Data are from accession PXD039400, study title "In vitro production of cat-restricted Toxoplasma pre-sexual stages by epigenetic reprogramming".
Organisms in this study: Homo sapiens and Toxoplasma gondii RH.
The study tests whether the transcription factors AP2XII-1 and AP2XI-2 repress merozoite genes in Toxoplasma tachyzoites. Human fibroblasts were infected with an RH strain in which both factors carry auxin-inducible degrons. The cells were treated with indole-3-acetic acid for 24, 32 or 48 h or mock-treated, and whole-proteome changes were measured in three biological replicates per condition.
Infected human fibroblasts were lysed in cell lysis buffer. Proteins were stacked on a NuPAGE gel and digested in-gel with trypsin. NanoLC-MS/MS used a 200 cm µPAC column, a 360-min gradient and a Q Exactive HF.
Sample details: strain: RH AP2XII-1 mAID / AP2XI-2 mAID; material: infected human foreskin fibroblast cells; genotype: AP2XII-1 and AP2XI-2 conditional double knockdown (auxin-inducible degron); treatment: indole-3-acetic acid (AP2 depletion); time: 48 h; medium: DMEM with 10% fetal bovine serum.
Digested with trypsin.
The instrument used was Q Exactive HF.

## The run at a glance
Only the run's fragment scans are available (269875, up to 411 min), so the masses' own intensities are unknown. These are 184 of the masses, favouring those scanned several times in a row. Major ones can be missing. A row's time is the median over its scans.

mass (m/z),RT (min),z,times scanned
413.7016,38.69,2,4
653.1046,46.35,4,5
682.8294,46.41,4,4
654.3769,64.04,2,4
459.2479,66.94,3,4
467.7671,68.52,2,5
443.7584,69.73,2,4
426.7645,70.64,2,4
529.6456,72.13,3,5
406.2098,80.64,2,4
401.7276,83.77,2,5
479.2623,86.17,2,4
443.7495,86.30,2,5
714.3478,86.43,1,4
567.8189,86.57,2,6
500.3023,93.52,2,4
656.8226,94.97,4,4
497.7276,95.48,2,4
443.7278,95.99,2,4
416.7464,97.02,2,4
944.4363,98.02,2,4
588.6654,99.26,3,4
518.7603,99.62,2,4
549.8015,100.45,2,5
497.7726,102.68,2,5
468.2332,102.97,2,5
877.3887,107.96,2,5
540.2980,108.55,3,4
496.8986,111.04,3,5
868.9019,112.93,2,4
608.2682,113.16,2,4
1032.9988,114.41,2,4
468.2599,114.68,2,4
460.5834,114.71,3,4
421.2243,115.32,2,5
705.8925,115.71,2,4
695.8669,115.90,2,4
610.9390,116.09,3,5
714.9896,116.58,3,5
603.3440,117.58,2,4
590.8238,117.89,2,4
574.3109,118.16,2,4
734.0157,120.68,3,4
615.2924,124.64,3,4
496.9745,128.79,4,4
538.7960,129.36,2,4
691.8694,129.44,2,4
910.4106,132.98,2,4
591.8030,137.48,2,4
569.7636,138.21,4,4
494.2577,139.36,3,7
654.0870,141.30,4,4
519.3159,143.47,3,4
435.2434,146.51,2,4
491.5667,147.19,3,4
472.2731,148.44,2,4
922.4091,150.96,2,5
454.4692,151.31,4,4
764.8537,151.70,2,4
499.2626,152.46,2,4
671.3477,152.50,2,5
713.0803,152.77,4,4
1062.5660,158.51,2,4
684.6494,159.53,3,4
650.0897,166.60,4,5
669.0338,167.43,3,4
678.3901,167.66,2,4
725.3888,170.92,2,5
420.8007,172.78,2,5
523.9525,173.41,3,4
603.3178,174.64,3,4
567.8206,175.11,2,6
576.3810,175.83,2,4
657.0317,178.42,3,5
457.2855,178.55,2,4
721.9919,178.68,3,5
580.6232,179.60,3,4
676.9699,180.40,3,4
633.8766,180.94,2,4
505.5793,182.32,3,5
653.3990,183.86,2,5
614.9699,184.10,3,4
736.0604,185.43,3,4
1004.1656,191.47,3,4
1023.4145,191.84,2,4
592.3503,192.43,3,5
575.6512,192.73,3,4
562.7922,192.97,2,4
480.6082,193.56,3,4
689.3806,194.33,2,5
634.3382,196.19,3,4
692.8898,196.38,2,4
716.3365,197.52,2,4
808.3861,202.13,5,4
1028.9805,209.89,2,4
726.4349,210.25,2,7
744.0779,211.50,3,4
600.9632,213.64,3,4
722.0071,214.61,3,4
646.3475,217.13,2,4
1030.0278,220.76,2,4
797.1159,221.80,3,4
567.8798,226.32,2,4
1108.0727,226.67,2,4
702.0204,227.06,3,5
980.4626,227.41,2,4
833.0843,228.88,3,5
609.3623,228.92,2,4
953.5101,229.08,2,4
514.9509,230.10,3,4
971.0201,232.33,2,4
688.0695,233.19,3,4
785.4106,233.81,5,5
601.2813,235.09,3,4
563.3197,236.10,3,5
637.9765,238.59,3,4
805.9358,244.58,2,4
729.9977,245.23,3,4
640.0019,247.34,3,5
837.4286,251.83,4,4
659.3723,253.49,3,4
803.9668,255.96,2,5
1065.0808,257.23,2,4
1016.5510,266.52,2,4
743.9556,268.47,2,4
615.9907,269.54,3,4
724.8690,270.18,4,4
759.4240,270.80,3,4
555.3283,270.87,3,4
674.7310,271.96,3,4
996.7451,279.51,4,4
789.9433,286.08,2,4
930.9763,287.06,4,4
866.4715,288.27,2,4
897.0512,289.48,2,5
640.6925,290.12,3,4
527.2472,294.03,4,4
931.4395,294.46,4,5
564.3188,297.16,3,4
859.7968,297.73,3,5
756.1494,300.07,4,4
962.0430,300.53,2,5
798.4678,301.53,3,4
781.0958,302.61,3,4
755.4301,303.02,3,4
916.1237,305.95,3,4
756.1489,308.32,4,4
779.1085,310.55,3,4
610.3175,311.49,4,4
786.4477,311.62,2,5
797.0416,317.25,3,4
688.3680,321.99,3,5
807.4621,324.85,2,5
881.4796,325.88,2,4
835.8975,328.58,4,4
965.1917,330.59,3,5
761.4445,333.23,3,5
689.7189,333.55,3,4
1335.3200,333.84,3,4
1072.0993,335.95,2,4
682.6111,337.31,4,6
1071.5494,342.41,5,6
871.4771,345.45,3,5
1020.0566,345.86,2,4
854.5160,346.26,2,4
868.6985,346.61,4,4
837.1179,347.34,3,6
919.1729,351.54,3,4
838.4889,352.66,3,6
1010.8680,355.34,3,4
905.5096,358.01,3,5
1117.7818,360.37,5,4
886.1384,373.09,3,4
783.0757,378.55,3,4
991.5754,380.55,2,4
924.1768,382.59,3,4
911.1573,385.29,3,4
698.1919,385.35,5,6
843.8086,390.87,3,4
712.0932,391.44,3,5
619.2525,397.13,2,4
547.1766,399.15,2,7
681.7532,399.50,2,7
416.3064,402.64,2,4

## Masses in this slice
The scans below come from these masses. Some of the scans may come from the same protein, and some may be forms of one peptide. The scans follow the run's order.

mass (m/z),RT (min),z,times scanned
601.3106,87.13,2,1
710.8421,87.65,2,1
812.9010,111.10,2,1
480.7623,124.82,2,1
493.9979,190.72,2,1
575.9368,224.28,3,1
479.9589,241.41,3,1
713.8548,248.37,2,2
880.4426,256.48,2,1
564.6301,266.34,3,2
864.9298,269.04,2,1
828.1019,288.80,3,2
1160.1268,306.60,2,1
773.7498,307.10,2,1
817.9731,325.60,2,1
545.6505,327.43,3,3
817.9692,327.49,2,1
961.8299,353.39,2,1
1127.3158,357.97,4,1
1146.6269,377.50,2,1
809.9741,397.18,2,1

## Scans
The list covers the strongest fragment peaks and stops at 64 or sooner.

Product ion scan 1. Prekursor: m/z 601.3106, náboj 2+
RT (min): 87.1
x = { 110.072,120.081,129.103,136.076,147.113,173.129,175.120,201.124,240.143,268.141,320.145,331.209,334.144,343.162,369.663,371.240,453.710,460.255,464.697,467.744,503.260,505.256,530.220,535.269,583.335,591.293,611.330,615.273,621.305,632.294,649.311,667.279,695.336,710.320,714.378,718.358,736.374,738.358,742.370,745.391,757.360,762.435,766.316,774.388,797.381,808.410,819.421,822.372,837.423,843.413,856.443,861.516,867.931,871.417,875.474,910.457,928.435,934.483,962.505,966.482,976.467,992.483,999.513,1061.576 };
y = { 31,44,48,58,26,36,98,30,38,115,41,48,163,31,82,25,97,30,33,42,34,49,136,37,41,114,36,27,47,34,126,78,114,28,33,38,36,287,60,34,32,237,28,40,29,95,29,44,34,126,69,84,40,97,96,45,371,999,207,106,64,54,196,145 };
Peaks accounted for: y1 175.120, y3 331.209, y4 460.255, y5 591.293, y6 738.358, y7 837.423, y8 934.483, y8(2+) 467.744, b2 268.141, b5 611.330, b6 742.370, b7 871.417, b8 928.435, y7-H2O 819.421, b9-H2O(2+) 505.256, a2 240.143, a5 583.335, a6 714.378, a7 843.413, imm F 120.081
Interpretation: (pyro)-QRPVFMEGVR
Confidence: near certain, 99%
Probable co-eluting peptide: RDEEHAVSIINSLC(cam)R [z=3] - b4 530.220, y4 535.269, y5 649.311, b5 667.279, y7 875.474, y8 962.505, y9 1061.576

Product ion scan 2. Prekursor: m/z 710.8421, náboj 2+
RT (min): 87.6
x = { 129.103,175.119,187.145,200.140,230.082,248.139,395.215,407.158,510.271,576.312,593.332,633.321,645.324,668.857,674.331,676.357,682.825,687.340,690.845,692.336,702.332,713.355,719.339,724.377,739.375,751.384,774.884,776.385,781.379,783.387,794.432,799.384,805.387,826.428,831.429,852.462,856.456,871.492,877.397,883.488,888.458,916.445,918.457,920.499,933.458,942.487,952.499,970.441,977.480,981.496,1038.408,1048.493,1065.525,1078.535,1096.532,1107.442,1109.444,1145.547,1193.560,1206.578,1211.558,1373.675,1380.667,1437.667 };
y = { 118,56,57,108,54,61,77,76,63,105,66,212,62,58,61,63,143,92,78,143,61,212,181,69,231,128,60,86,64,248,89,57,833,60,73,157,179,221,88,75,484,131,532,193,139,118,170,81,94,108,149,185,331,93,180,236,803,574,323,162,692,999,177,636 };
Peaks accounted for: y5 593.332, y8 933.458, y9 1048.493, b10 1145.547, y1-H2O 129.103, y5-NH3 576.312, y8-NH3 916.445, a2 248.139, prec-NH3(2+) 702.332
Interpretation: QFPDQPDFVAEK
Confidence: very likely, 90%

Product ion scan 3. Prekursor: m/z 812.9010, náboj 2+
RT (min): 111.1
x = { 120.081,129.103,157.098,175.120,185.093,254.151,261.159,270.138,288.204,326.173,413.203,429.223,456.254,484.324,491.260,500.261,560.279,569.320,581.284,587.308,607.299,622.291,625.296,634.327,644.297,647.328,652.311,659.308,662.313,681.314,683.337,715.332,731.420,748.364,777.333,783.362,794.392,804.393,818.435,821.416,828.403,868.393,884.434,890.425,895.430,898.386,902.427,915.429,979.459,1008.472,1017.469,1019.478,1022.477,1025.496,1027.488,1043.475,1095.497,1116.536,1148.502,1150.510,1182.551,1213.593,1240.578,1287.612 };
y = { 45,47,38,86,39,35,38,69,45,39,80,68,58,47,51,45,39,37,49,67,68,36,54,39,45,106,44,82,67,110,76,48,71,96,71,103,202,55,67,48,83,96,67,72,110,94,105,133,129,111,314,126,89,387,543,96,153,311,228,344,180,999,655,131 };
Peaks accounted for: y6 681.314, y7 828.403, y8 915.429, y11 1240.578, b2 157.098, y8-NH3 898.386, a2 129.103, prec-NH3(2+) 804.393, imm F 120.081
Interpretation: GVVEPDLSFSSC(cam)TVK
Confidence: likely, 70%

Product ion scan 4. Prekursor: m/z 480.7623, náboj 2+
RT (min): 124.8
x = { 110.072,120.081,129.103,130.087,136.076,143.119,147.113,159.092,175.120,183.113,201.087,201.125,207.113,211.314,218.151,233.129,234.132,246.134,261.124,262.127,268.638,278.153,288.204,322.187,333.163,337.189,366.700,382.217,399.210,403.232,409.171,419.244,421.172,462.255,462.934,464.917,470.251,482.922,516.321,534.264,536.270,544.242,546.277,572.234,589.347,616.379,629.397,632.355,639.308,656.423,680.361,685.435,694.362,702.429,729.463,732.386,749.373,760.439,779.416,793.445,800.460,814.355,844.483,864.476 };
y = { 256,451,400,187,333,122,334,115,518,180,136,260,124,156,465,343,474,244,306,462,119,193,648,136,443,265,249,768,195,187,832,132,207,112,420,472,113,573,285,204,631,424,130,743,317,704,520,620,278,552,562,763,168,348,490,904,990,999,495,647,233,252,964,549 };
Peaks accounted for: y1 175.120, y2 288.204, y3 403.232, y4 516.321, y5 629.397, y6 760.439, b2 201.087
Interpretation: AEMLLDLR
Confidence: very likely, 90%

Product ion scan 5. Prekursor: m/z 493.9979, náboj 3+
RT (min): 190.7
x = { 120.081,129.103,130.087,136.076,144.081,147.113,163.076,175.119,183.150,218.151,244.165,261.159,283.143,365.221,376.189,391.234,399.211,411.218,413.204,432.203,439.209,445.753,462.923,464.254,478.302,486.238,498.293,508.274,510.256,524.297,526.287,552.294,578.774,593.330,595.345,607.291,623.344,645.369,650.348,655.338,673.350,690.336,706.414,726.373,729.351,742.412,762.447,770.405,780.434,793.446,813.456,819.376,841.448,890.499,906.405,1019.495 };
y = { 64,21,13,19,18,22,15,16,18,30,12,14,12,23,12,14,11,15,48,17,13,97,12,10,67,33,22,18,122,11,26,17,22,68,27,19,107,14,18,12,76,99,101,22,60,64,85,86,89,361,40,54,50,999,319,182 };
Peaks accounted for: -
Interpretation: no peptide assigned
Part of the spectrum fits: LAFPSPFGHLSEGFSHSR [z=4] - y1 175.119, y3 399.211, y6 690.336, y7 819.376, y8 906.405, y9 1019.495

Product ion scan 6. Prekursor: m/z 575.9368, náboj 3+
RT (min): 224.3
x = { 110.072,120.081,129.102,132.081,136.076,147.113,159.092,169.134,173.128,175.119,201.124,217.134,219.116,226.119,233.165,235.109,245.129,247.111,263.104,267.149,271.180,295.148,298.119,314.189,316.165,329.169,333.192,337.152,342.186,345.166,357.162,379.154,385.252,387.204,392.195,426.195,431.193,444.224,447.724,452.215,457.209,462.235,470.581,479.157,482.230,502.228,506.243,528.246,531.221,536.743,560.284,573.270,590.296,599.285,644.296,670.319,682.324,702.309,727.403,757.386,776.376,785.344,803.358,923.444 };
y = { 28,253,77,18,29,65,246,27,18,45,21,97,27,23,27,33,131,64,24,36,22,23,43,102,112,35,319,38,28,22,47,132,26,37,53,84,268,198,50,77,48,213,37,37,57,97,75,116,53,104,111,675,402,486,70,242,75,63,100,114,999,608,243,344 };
Peaks accounted for: y1 147.113, y2 333.192, y3 462.235, y4 590.296, y5 776.376, y6 923.444, b7 803.358, y1-H2O 129.102, y2-NH3 316.165, y3-H2O 444.224, y4-NH3 573.270, b4-H2O 452.215, b5-H2O 599.285, b6-H2O 670.319, b7-H2O 785.344, internal-PF-CO 217.134, internal-FA 219.116, internal-DF-CO 235.109, internal-PF 245.129, internal-DF 263.104, internal-PFAD 431.193, imm F 120.081, imm W 159.092
Interpretation: EDKPFADFWQEWK
Confidence: near certain, 99%

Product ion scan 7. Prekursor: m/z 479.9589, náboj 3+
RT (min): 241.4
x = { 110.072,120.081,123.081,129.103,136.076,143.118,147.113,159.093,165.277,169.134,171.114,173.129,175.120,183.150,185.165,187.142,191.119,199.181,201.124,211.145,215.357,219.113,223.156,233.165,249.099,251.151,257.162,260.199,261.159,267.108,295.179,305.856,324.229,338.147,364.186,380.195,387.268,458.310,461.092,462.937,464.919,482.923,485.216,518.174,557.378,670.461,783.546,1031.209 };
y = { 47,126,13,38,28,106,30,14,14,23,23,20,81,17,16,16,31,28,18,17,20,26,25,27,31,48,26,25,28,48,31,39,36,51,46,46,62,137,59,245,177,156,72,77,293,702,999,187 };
Peaks accounted for: y1 175.120, y3 387.268, y4 458.310, y5 557.378, y6 670.461, y7 783.546, b2 171.114, y2-NH3 257.162, a2 143.118, internal-FA-CO 191.119, internal-FA 219.113, internal-HL-CO 223.156, internal-IF-CO 233.165, internal-EH-H2O 249.099, internal-HL 251.151, internal-IF 261.159, internal-EH 267.108, internal-AEH 338.147, internal-EHL 380.195, internal-FAEH 485.216, imm H 110.072, imm F 120.081
Interpretation: GIFAEHLIVAIVR
Confidence: near certain, 99%

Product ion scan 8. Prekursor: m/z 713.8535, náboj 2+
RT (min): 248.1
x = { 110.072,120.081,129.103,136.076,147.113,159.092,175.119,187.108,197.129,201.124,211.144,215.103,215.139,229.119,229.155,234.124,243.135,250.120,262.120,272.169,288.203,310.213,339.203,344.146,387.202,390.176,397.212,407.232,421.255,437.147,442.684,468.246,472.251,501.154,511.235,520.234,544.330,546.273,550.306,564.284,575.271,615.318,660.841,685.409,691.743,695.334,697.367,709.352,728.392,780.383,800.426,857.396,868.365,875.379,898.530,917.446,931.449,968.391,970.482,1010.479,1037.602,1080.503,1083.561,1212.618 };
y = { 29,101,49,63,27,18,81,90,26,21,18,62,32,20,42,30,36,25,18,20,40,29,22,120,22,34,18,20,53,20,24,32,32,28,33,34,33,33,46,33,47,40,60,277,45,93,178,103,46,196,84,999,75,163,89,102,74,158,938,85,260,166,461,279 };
Peaks accounted for: y1 175.119, y3 421.255, y4 550.306, y5 697.367, y6 857.396, y7 970.482, y8 1083.561, y9 1212.618, b2 215.103, b3 344.146, a2 187.108, internal-VE-CO 201.124, internal-EL-CO 215.139, internal-VE 229.119, internal-EL 243.135, internal-C(cam)FE 437.147, imm F 120.081
Interpretation: DVELLC(cam)FEFVR
Confidence: very likely, 90%

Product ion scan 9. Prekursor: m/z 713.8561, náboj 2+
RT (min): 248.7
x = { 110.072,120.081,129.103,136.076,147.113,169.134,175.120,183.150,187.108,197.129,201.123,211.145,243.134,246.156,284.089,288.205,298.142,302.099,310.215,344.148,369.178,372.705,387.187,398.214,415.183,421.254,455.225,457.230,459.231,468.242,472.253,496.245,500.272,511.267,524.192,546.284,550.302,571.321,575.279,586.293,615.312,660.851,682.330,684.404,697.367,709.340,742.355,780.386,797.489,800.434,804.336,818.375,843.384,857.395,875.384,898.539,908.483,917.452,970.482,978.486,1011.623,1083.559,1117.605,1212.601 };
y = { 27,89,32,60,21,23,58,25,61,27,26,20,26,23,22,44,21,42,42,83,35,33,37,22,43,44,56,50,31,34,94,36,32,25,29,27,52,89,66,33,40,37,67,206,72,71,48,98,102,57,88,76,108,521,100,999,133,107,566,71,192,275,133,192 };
Same precursor as scan 8. Shared peaks include that scan's y1, y3, y4, y5, y6, y7, y8 and y9.
Peaks accounted for: y1 175.120, y3 421.254, y4 550.302, y5 697.367, y6 857.395, y7 970.482, y8 1083.559, y9 1212.601, b3 344.148, b4 457.230, a2 187.108, imm F 120.081
Interpretation: DVELLC(cam)FEFVR
Confidence: near certain, 99%

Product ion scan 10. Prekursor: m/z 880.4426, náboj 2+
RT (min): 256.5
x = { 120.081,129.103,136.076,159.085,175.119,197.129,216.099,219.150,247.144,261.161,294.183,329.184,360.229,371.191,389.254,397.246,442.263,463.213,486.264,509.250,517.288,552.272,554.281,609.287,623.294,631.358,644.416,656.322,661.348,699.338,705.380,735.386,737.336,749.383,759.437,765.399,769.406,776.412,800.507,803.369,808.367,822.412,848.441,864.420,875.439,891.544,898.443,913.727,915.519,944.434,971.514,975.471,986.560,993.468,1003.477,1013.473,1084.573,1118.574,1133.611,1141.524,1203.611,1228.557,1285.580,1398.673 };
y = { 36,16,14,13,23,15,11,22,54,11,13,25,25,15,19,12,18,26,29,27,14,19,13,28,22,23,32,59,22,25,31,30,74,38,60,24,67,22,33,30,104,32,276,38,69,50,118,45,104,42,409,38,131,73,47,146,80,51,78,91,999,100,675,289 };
Peaks accounted for: y1 175.119, y5 509.250, y6 656.322, y7 769.406, y8 898.443, y9 1013.473, y11 1141.524, y12 1228.557, y13 1285.580, y14 1398.673, b2 247.144, b3 360.229, b11-H2O 1084.573, a2 219.150, internal-SGA 216.099, imm F 120.081, imm Y 136.076
Interpretation: VFLLGSGADELFGGYGR at M+2
Confidence: very likely, 90%

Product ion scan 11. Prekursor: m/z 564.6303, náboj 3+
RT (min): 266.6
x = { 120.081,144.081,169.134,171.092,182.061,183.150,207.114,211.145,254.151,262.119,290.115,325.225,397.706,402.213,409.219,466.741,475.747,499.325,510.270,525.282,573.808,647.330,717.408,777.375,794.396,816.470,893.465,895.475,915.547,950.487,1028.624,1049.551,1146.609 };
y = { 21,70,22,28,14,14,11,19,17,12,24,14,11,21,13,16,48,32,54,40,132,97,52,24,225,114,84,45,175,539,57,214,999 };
Peaks accounted for: y3 409.219, y7 893.465, y8 1049.551, y8(2+) 525.282, b10 1146.609, b10(2+) 573.808, b8-NH3 895.475, imm F 120.081
Interpretation: NLGRDSRIFSHFSR
Confidence: very likely, 90%

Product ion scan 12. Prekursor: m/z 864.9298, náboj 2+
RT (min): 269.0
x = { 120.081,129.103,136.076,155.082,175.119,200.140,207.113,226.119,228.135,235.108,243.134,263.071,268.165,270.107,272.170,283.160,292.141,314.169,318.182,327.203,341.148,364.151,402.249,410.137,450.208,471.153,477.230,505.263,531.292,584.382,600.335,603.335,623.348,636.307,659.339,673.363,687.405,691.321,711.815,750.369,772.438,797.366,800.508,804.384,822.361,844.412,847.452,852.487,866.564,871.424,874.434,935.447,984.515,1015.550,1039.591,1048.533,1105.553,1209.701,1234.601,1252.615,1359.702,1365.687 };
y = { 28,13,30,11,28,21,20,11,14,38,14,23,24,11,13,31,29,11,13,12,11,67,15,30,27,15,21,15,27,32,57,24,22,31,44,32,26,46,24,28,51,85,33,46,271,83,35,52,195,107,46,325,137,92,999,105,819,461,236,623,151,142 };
Peaks accounted for: y1 175.119, y3 402.249, y4 531.292, y5 691.321, y6 822.361, y7 935.447, y8 1048.533, y9 1105.553, y10 1252.615, b2 235.108, b3 364.151, b4 477.230, y10-H2O 1234.601, a2 207.113, internal-QV-CO 200.140, internal-QV 228.135, internal-EL 243.134, internal-LFG 318.182, imm F 120.081, imm Y 136.076
Interpretation: YAELFGLIMC(cam)EQVR
Confidence: near certain, 99%

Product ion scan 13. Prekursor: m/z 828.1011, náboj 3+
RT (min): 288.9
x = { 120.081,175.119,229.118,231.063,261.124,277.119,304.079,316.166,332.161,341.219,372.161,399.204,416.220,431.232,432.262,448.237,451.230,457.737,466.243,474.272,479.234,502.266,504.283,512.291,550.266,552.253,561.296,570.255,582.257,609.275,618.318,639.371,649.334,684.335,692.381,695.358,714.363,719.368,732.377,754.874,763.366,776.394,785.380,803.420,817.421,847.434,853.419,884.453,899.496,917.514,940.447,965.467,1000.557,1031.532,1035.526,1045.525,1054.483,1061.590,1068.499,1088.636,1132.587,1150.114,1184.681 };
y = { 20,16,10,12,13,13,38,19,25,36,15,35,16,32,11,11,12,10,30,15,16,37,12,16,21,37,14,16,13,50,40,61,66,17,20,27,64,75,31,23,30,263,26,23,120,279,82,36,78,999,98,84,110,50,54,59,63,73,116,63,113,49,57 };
Peaks accounted for: y1 175.119, y4 432.262, y5 561.296, y6 618.318, y7 719.368, y8 776.394, y9 847.434, y11 1031.532, b3 316.166, b4 479.234, b5 550.266, b6 649.334, b8 817.421, b10 1035.526, b11 1132.587, y10-NH3(2+) 451.230, internal-APY 332.161, internal-PYAV 431.232, internal-PYAVA 502.266, imm F 120.081
Interpretation: FAPYAVAPAFPFATLAAGTGETGVR
Confidence: near certain, 99%

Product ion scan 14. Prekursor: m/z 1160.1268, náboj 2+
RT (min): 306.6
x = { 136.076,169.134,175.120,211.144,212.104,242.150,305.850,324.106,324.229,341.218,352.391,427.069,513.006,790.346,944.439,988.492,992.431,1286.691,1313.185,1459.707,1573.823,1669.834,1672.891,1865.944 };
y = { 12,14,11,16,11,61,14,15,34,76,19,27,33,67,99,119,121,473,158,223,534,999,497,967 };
Peaks accounted for: y1 175.120, y10 992.431, y14 1459.707, y16 1669.834, y18 1865.944, b2 242.150, b3 341.218, internal-LP 211.144, internal-LPL 324.229
Interpretation: LQVLPVPLPLAWGGAEEASSER
Confidence: very likely, 90%

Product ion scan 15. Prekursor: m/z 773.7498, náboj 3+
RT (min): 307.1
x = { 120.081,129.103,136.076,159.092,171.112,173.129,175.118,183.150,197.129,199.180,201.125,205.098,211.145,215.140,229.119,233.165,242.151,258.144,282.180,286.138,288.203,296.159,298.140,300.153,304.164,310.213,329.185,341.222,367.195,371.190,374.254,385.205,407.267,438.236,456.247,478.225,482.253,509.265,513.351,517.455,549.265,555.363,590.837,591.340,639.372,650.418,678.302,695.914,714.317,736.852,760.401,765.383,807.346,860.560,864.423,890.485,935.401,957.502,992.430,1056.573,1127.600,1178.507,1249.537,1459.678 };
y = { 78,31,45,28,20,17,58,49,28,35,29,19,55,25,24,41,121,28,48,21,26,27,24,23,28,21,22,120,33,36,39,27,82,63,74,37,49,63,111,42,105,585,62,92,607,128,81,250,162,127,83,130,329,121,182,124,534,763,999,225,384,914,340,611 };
Same neutral mass as scan 14, at another charge and at about the same time. The peaks in common include scan 14's b2, b3, y1, y10 and y14.
Peaks accounted for: y1 175.118, y2 304.164, y4 478.225, y5 549.265, y6 678.302, y7 807.346, y9 935.401, y10 992.430, y11 1178.507, y12 1249.537, y14 1459.678, b2 242.151, b3 341.222, b6 650.418, b8 860.560, internal-LP-CO 183.150, internal-PV 197.129, internal-LP 211.145, internal-PLA 282.180, internal-VLP 310.213, internal-LPVP 407.267, imm W 159.092
Interpretation: LQVLPVPLPLAWGGAEEASSER
Confidence: near certain, 99%

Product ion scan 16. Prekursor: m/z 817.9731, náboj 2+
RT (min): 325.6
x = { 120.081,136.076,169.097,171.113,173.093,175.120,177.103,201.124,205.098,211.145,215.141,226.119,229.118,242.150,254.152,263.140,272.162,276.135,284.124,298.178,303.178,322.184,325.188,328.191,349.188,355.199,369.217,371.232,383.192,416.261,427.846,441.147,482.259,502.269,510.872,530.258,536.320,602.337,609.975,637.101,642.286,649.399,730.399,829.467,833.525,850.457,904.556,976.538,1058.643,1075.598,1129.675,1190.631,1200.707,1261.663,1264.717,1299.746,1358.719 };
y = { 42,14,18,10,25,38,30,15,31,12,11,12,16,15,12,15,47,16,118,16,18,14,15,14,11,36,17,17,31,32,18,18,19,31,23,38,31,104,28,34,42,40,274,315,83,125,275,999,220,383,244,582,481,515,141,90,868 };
Peaks accounted for: y1 175.120, y2 322.184, y4 536.320, y5 649.399, y7 833.525, y8 904.556, y12 1264.717, b2 173.093, b3 272.162, b4 371.232, y10-CH4SO 1058.643, y11-CH4SO 1129.675, y12-CH4SO 1200.707, b3-H2O 254.152, imm F 120.081
Interpretation: TAVVAAM(ox)AAALITLFR
Confidence: very likely, 90%

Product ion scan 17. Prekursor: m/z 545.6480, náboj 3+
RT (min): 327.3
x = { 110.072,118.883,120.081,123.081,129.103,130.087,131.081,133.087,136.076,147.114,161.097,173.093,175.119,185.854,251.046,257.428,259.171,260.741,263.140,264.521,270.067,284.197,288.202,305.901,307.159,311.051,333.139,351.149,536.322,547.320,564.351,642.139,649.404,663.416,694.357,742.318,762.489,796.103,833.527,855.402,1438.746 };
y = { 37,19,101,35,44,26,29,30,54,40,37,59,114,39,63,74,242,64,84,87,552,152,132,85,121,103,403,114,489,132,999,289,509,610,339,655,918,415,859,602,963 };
The same neutral mass as scan 16, in a different charge state, but 2 min later. The peaks in common include scan 16's b2, y1, y4, y5 and y7.
Peaks accounted for: y1 175.119, y4 536.322, y5 649.404, y6 762.489, y7 833.527, b2 173.093, imm F 120.081
Interpretation: TAVVAAM(ox)AAALITLFR
Confidence: very likely, 90%

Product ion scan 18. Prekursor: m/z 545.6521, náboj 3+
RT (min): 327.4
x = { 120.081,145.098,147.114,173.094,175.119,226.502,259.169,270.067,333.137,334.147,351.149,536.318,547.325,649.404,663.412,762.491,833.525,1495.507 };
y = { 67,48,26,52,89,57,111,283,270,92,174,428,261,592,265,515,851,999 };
Same neutral mass as scan 16, in a different charge state, but 2 min later. Recurring here: that scan's b2, y1, y4, y5 and y7.
Peaks accounted for: y1 175.119, y4 536.318, y5 649.404, y6 762.491, y7 833.525, b2 173.094, a2 145.098, imm F 120.081
Interpretation: TAVVAAM(ox)AAALITLFR
Confidence: very likely, 90%

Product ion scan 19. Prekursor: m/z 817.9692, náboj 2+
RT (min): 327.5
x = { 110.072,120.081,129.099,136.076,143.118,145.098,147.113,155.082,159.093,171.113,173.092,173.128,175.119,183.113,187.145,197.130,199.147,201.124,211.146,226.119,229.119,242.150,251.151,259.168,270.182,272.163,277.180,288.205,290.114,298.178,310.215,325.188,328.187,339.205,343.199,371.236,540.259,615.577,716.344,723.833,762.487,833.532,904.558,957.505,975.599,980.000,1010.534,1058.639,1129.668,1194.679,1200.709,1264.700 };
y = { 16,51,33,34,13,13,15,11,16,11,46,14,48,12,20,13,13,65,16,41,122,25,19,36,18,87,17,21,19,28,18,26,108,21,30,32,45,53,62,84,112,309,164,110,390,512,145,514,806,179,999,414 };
Same neutral mass as scan 17, in a different charge state and at about the same time. The peaks in common include scan 17's b2, y1, y6 and y7.
Peaks accounted for: y1 175.119, y6 762.487, y7 833.532, y8 904.558, y9 975.599, y12 1264.700, b2 173.092, b3 272.163, b4 371.236, y10-CH4SO 1058.639, y11-CH4SO 1129.668, y12-CH4SO 1200.709, b2-H2O 155.082, a2 145.098, internal-VAA 242.150, internal-AVV 270.182, imm F 120.081
Interpretation: TAVVAAM(ox)AAALITLFR
Confidence: near certain, 99%

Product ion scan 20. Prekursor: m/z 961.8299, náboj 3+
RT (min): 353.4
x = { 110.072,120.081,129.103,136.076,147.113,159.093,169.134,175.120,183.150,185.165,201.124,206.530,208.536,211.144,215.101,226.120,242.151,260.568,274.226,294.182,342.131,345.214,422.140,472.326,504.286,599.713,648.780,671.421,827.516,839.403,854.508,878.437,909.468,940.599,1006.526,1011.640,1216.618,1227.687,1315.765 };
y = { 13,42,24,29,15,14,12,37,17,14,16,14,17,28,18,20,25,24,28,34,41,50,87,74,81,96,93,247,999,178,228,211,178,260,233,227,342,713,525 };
Peaks accounted for: y1 175.120, y4 472.326, y6 671.421, y8 827.516, y9 940.599, y10 1011.640, b2-NH3 226.120, internal-LS 201.124, internal-ALG 242.151
Interpretation: KNPTGDAEEAATEAALSSEALGVAQALLR
Confidence: very likely, 90%

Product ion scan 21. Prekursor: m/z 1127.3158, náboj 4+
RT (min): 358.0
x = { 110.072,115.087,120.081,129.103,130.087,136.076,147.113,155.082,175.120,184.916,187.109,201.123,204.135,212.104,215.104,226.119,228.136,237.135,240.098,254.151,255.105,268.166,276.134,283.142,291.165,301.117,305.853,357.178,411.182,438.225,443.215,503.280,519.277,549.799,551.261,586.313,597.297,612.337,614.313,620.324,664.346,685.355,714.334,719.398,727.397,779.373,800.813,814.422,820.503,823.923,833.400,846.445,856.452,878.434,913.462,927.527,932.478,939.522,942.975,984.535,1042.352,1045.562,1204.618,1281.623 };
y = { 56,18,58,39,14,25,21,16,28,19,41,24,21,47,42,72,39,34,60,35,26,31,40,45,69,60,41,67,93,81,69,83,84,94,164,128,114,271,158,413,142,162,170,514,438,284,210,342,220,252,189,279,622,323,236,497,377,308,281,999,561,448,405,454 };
Peaks accounted for: y1 147.113, y2 204.135, y3 291.165, y5 519.277, y6 620.324, y7 719.398, y8 856.452, b5 614.313, b6 727.397, b7 814.422, b9 984.535, y1-H2O 129.103, y1-NH3 130.087, y2-NH3 187.109, internal-GP 155.082, internal-IS 201.123, internal-PQ 226.119, internal-QV 228.136, internal-VH 237.135, internal-LGP 268.166, internal-GPQ 283.142, internal-GEN 301.117, internal-EQV 357.178, internal-C(cam)HI 411.182, imm H 110.072, imm F 120.081
Interpretation: KEEQVISLGPQVAEGENVFGVC(cam)HIFASFNDTFVHVTDLSGK at M+1
Confidence: very likely, 90%

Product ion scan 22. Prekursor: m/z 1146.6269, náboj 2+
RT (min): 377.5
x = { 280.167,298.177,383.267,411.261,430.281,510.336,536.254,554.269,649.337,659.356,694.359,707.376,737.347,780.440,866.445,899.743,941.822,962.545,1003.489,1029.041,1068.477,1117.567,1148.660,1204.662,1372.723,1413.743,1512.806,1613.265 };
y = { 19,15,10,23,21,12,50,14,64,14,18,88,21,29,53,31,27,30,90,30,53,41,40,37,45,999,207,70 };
Peaks accounted for: y4 430.281, y8 866.445, y9 1003.489, y13 1413.743, y13(2+) 707.376, y14 1512.806, b5 554.269, b7 780.440, b5-H2O 536.254, b6-H2O 649.337, internal-LPS-H2O 280.167, internal-LPS 298.177, internal-LLPS 411.261
Interpretation: C(pyrocam)LLPSLLVPSLLHGTYDAALR
Confidence: long shot, 35%

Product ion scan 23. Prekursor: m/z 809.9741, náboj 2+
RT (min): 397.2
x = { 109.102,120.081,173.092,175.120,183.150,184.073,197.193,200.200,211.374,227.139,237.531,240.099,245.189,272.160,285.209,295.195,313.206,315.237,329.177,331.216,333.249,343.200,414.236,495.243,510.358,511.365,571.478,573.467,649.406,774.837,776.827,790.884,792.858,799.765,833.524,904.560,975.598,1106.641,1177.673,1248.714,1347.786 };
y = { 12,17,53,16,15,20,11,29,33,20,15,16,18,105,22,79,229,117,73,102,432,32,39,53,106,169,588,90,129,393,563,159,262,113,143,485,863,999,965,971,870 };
Compared with scan 17, this peptide measures about 15.99 Da lighter. Recurring here: scan 17's b2, y1, y5 and y7.
Peaks accounted for: y1 175.120, y5 649.406, y7 833.524, y8 904.560, y9 975.598, y10 1106.641, y11 1177.673, y12 1248.714, y13 1347.786, b2 173.092, b3 272.160, imm F 120.081
Interpretation: TAVVAAMAAALITLFR
Confidence: near certain, 99%

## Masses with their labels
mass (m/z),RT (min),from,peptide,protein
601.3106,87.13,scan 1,(pyro)-QRPVFMEGVR,Dense granule protein GRA8 (A0A0F7UV67)
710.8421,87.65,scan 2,QFPDQPDFVAEK,MIF4G domain-containing protein (A0A7J6KE75)
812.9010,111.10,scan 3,GVVEPDLSFSSC(cam)TVK (uncertain),"Asparagine synthetase domain comtaining protein (A0A0F7V3C1), if the peptide is right"
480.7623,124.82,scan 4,AEMLLDLR,Asparagine synthetase domain comtaining protein (A0A0F7V3C1)
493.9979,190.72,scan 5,unknown,-
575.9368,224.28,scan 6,EDKPFADFWQEWK,MIF4G domain-containing protein (A0A7J6KE75)
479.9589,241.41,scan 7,GIFAEHLIVAIVR,Protease prsW family protein (A0A0F7V3S8)
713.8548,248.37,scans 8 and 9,DVELLC(cam)FEFVR,MIF4G domain-containing protein (A0A7J6KE75)
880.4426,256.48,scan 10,VFLLGSGADELFGGYGR at M+2,Asparagine synthetase domain comtaining protein (A0A0F7V3C1)
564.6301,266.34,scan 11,NLGRDSRIFSHFSR,Asparagine synthetase domain comtaining protein (A0A0F7V3C1)
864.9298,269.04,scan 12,YAELFGLIMC(cam)EQVR,MIF4G domain-containing protein (A0A7J6KE75)
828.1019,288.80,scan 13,FAPYAVAPAFPFATLAAGTGETGVR,Protease prsW family protein (A0A0F7V3S8)
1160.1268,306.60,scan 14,LQVLPVPLPLAWGGAEEASSER,Protease prsW family protein (A0A0F7V3S8)
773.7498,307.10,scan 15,LQVLPVPLPLAWGGAEEASSER,Protease prsW family protein (A0A0F7V3S8)
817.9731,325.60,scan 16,TAVVAAM(ox)AAALITLFR,Dense granule protein GRA8 (A0A0F7UV67)
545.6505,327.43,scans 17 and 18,TAVVAAM(ox)AAALITLFR,Dense granule protein GRA8 (A0A0F7UV67)
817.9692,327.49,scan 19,TAVVAAM(ox)AAALITLFR,Dense granule protein GRA8 (A0A0F7UV67)
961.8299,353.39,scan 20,KNPTGDAEEAATEAALSSEALGVAQALLR,Asparagine synthetase domain comtaining protein (A0A0F7V3C1)
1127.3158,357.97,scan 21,KEEQVISLGPQVAEGENVFGVC(cam)HIFASFNDTFVHVTDLSGK at M+1,-
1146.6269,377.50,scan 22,C(pyrocam)LLPSLLVPSLLHGTYDAALR (only a guess),"Protease prsW family protein (A0A0F7V3S8), if the peptide is right"
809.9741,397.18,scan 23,TAVVAAMAAALITLFR,Dense granule protein GRA8 (A0A0F7UV67)

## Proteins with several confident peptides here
- Scans 1, 16, 17, 18, 19 and 23: 2 peptides of Dense granule protein GRA8 (BN1205_058060, A0A0F7UV67, Toxoplasma gondii). These scans cover residues 227-252 of its 267 residues.
- Scans 2, 6, 8, 9 and 12: 4 peptides of MIF4G domain-containing protein (TGRH88_003350, A0A7J6KE75, Toxoplasma gondii). These scans cover residues 3633-3656, 3688-3701 and 3805-3816 of its 3822 residues.
- Scans 4, 10, 11 and 20: 4 peptides of Asparagine synthetase domain comtaining protein (BN1205_018040, A0A0F7V3C1, Toxoplasma gondii). These scans cover residues 917-945, 1491-1507, 1522-1529 and 1535-1548 of its 1762 residues. Scan 3 may belong here too.
- Scans 7, 13, 14 and 15: 3 peptides of Protease prsW family protein (BN1205_030880, A0A0F7V3S8, Toxoplasma gondii). These scans cover residues 410-431, 483-495 and 698-722 of its 777 residues. Scan 22 may belong here too.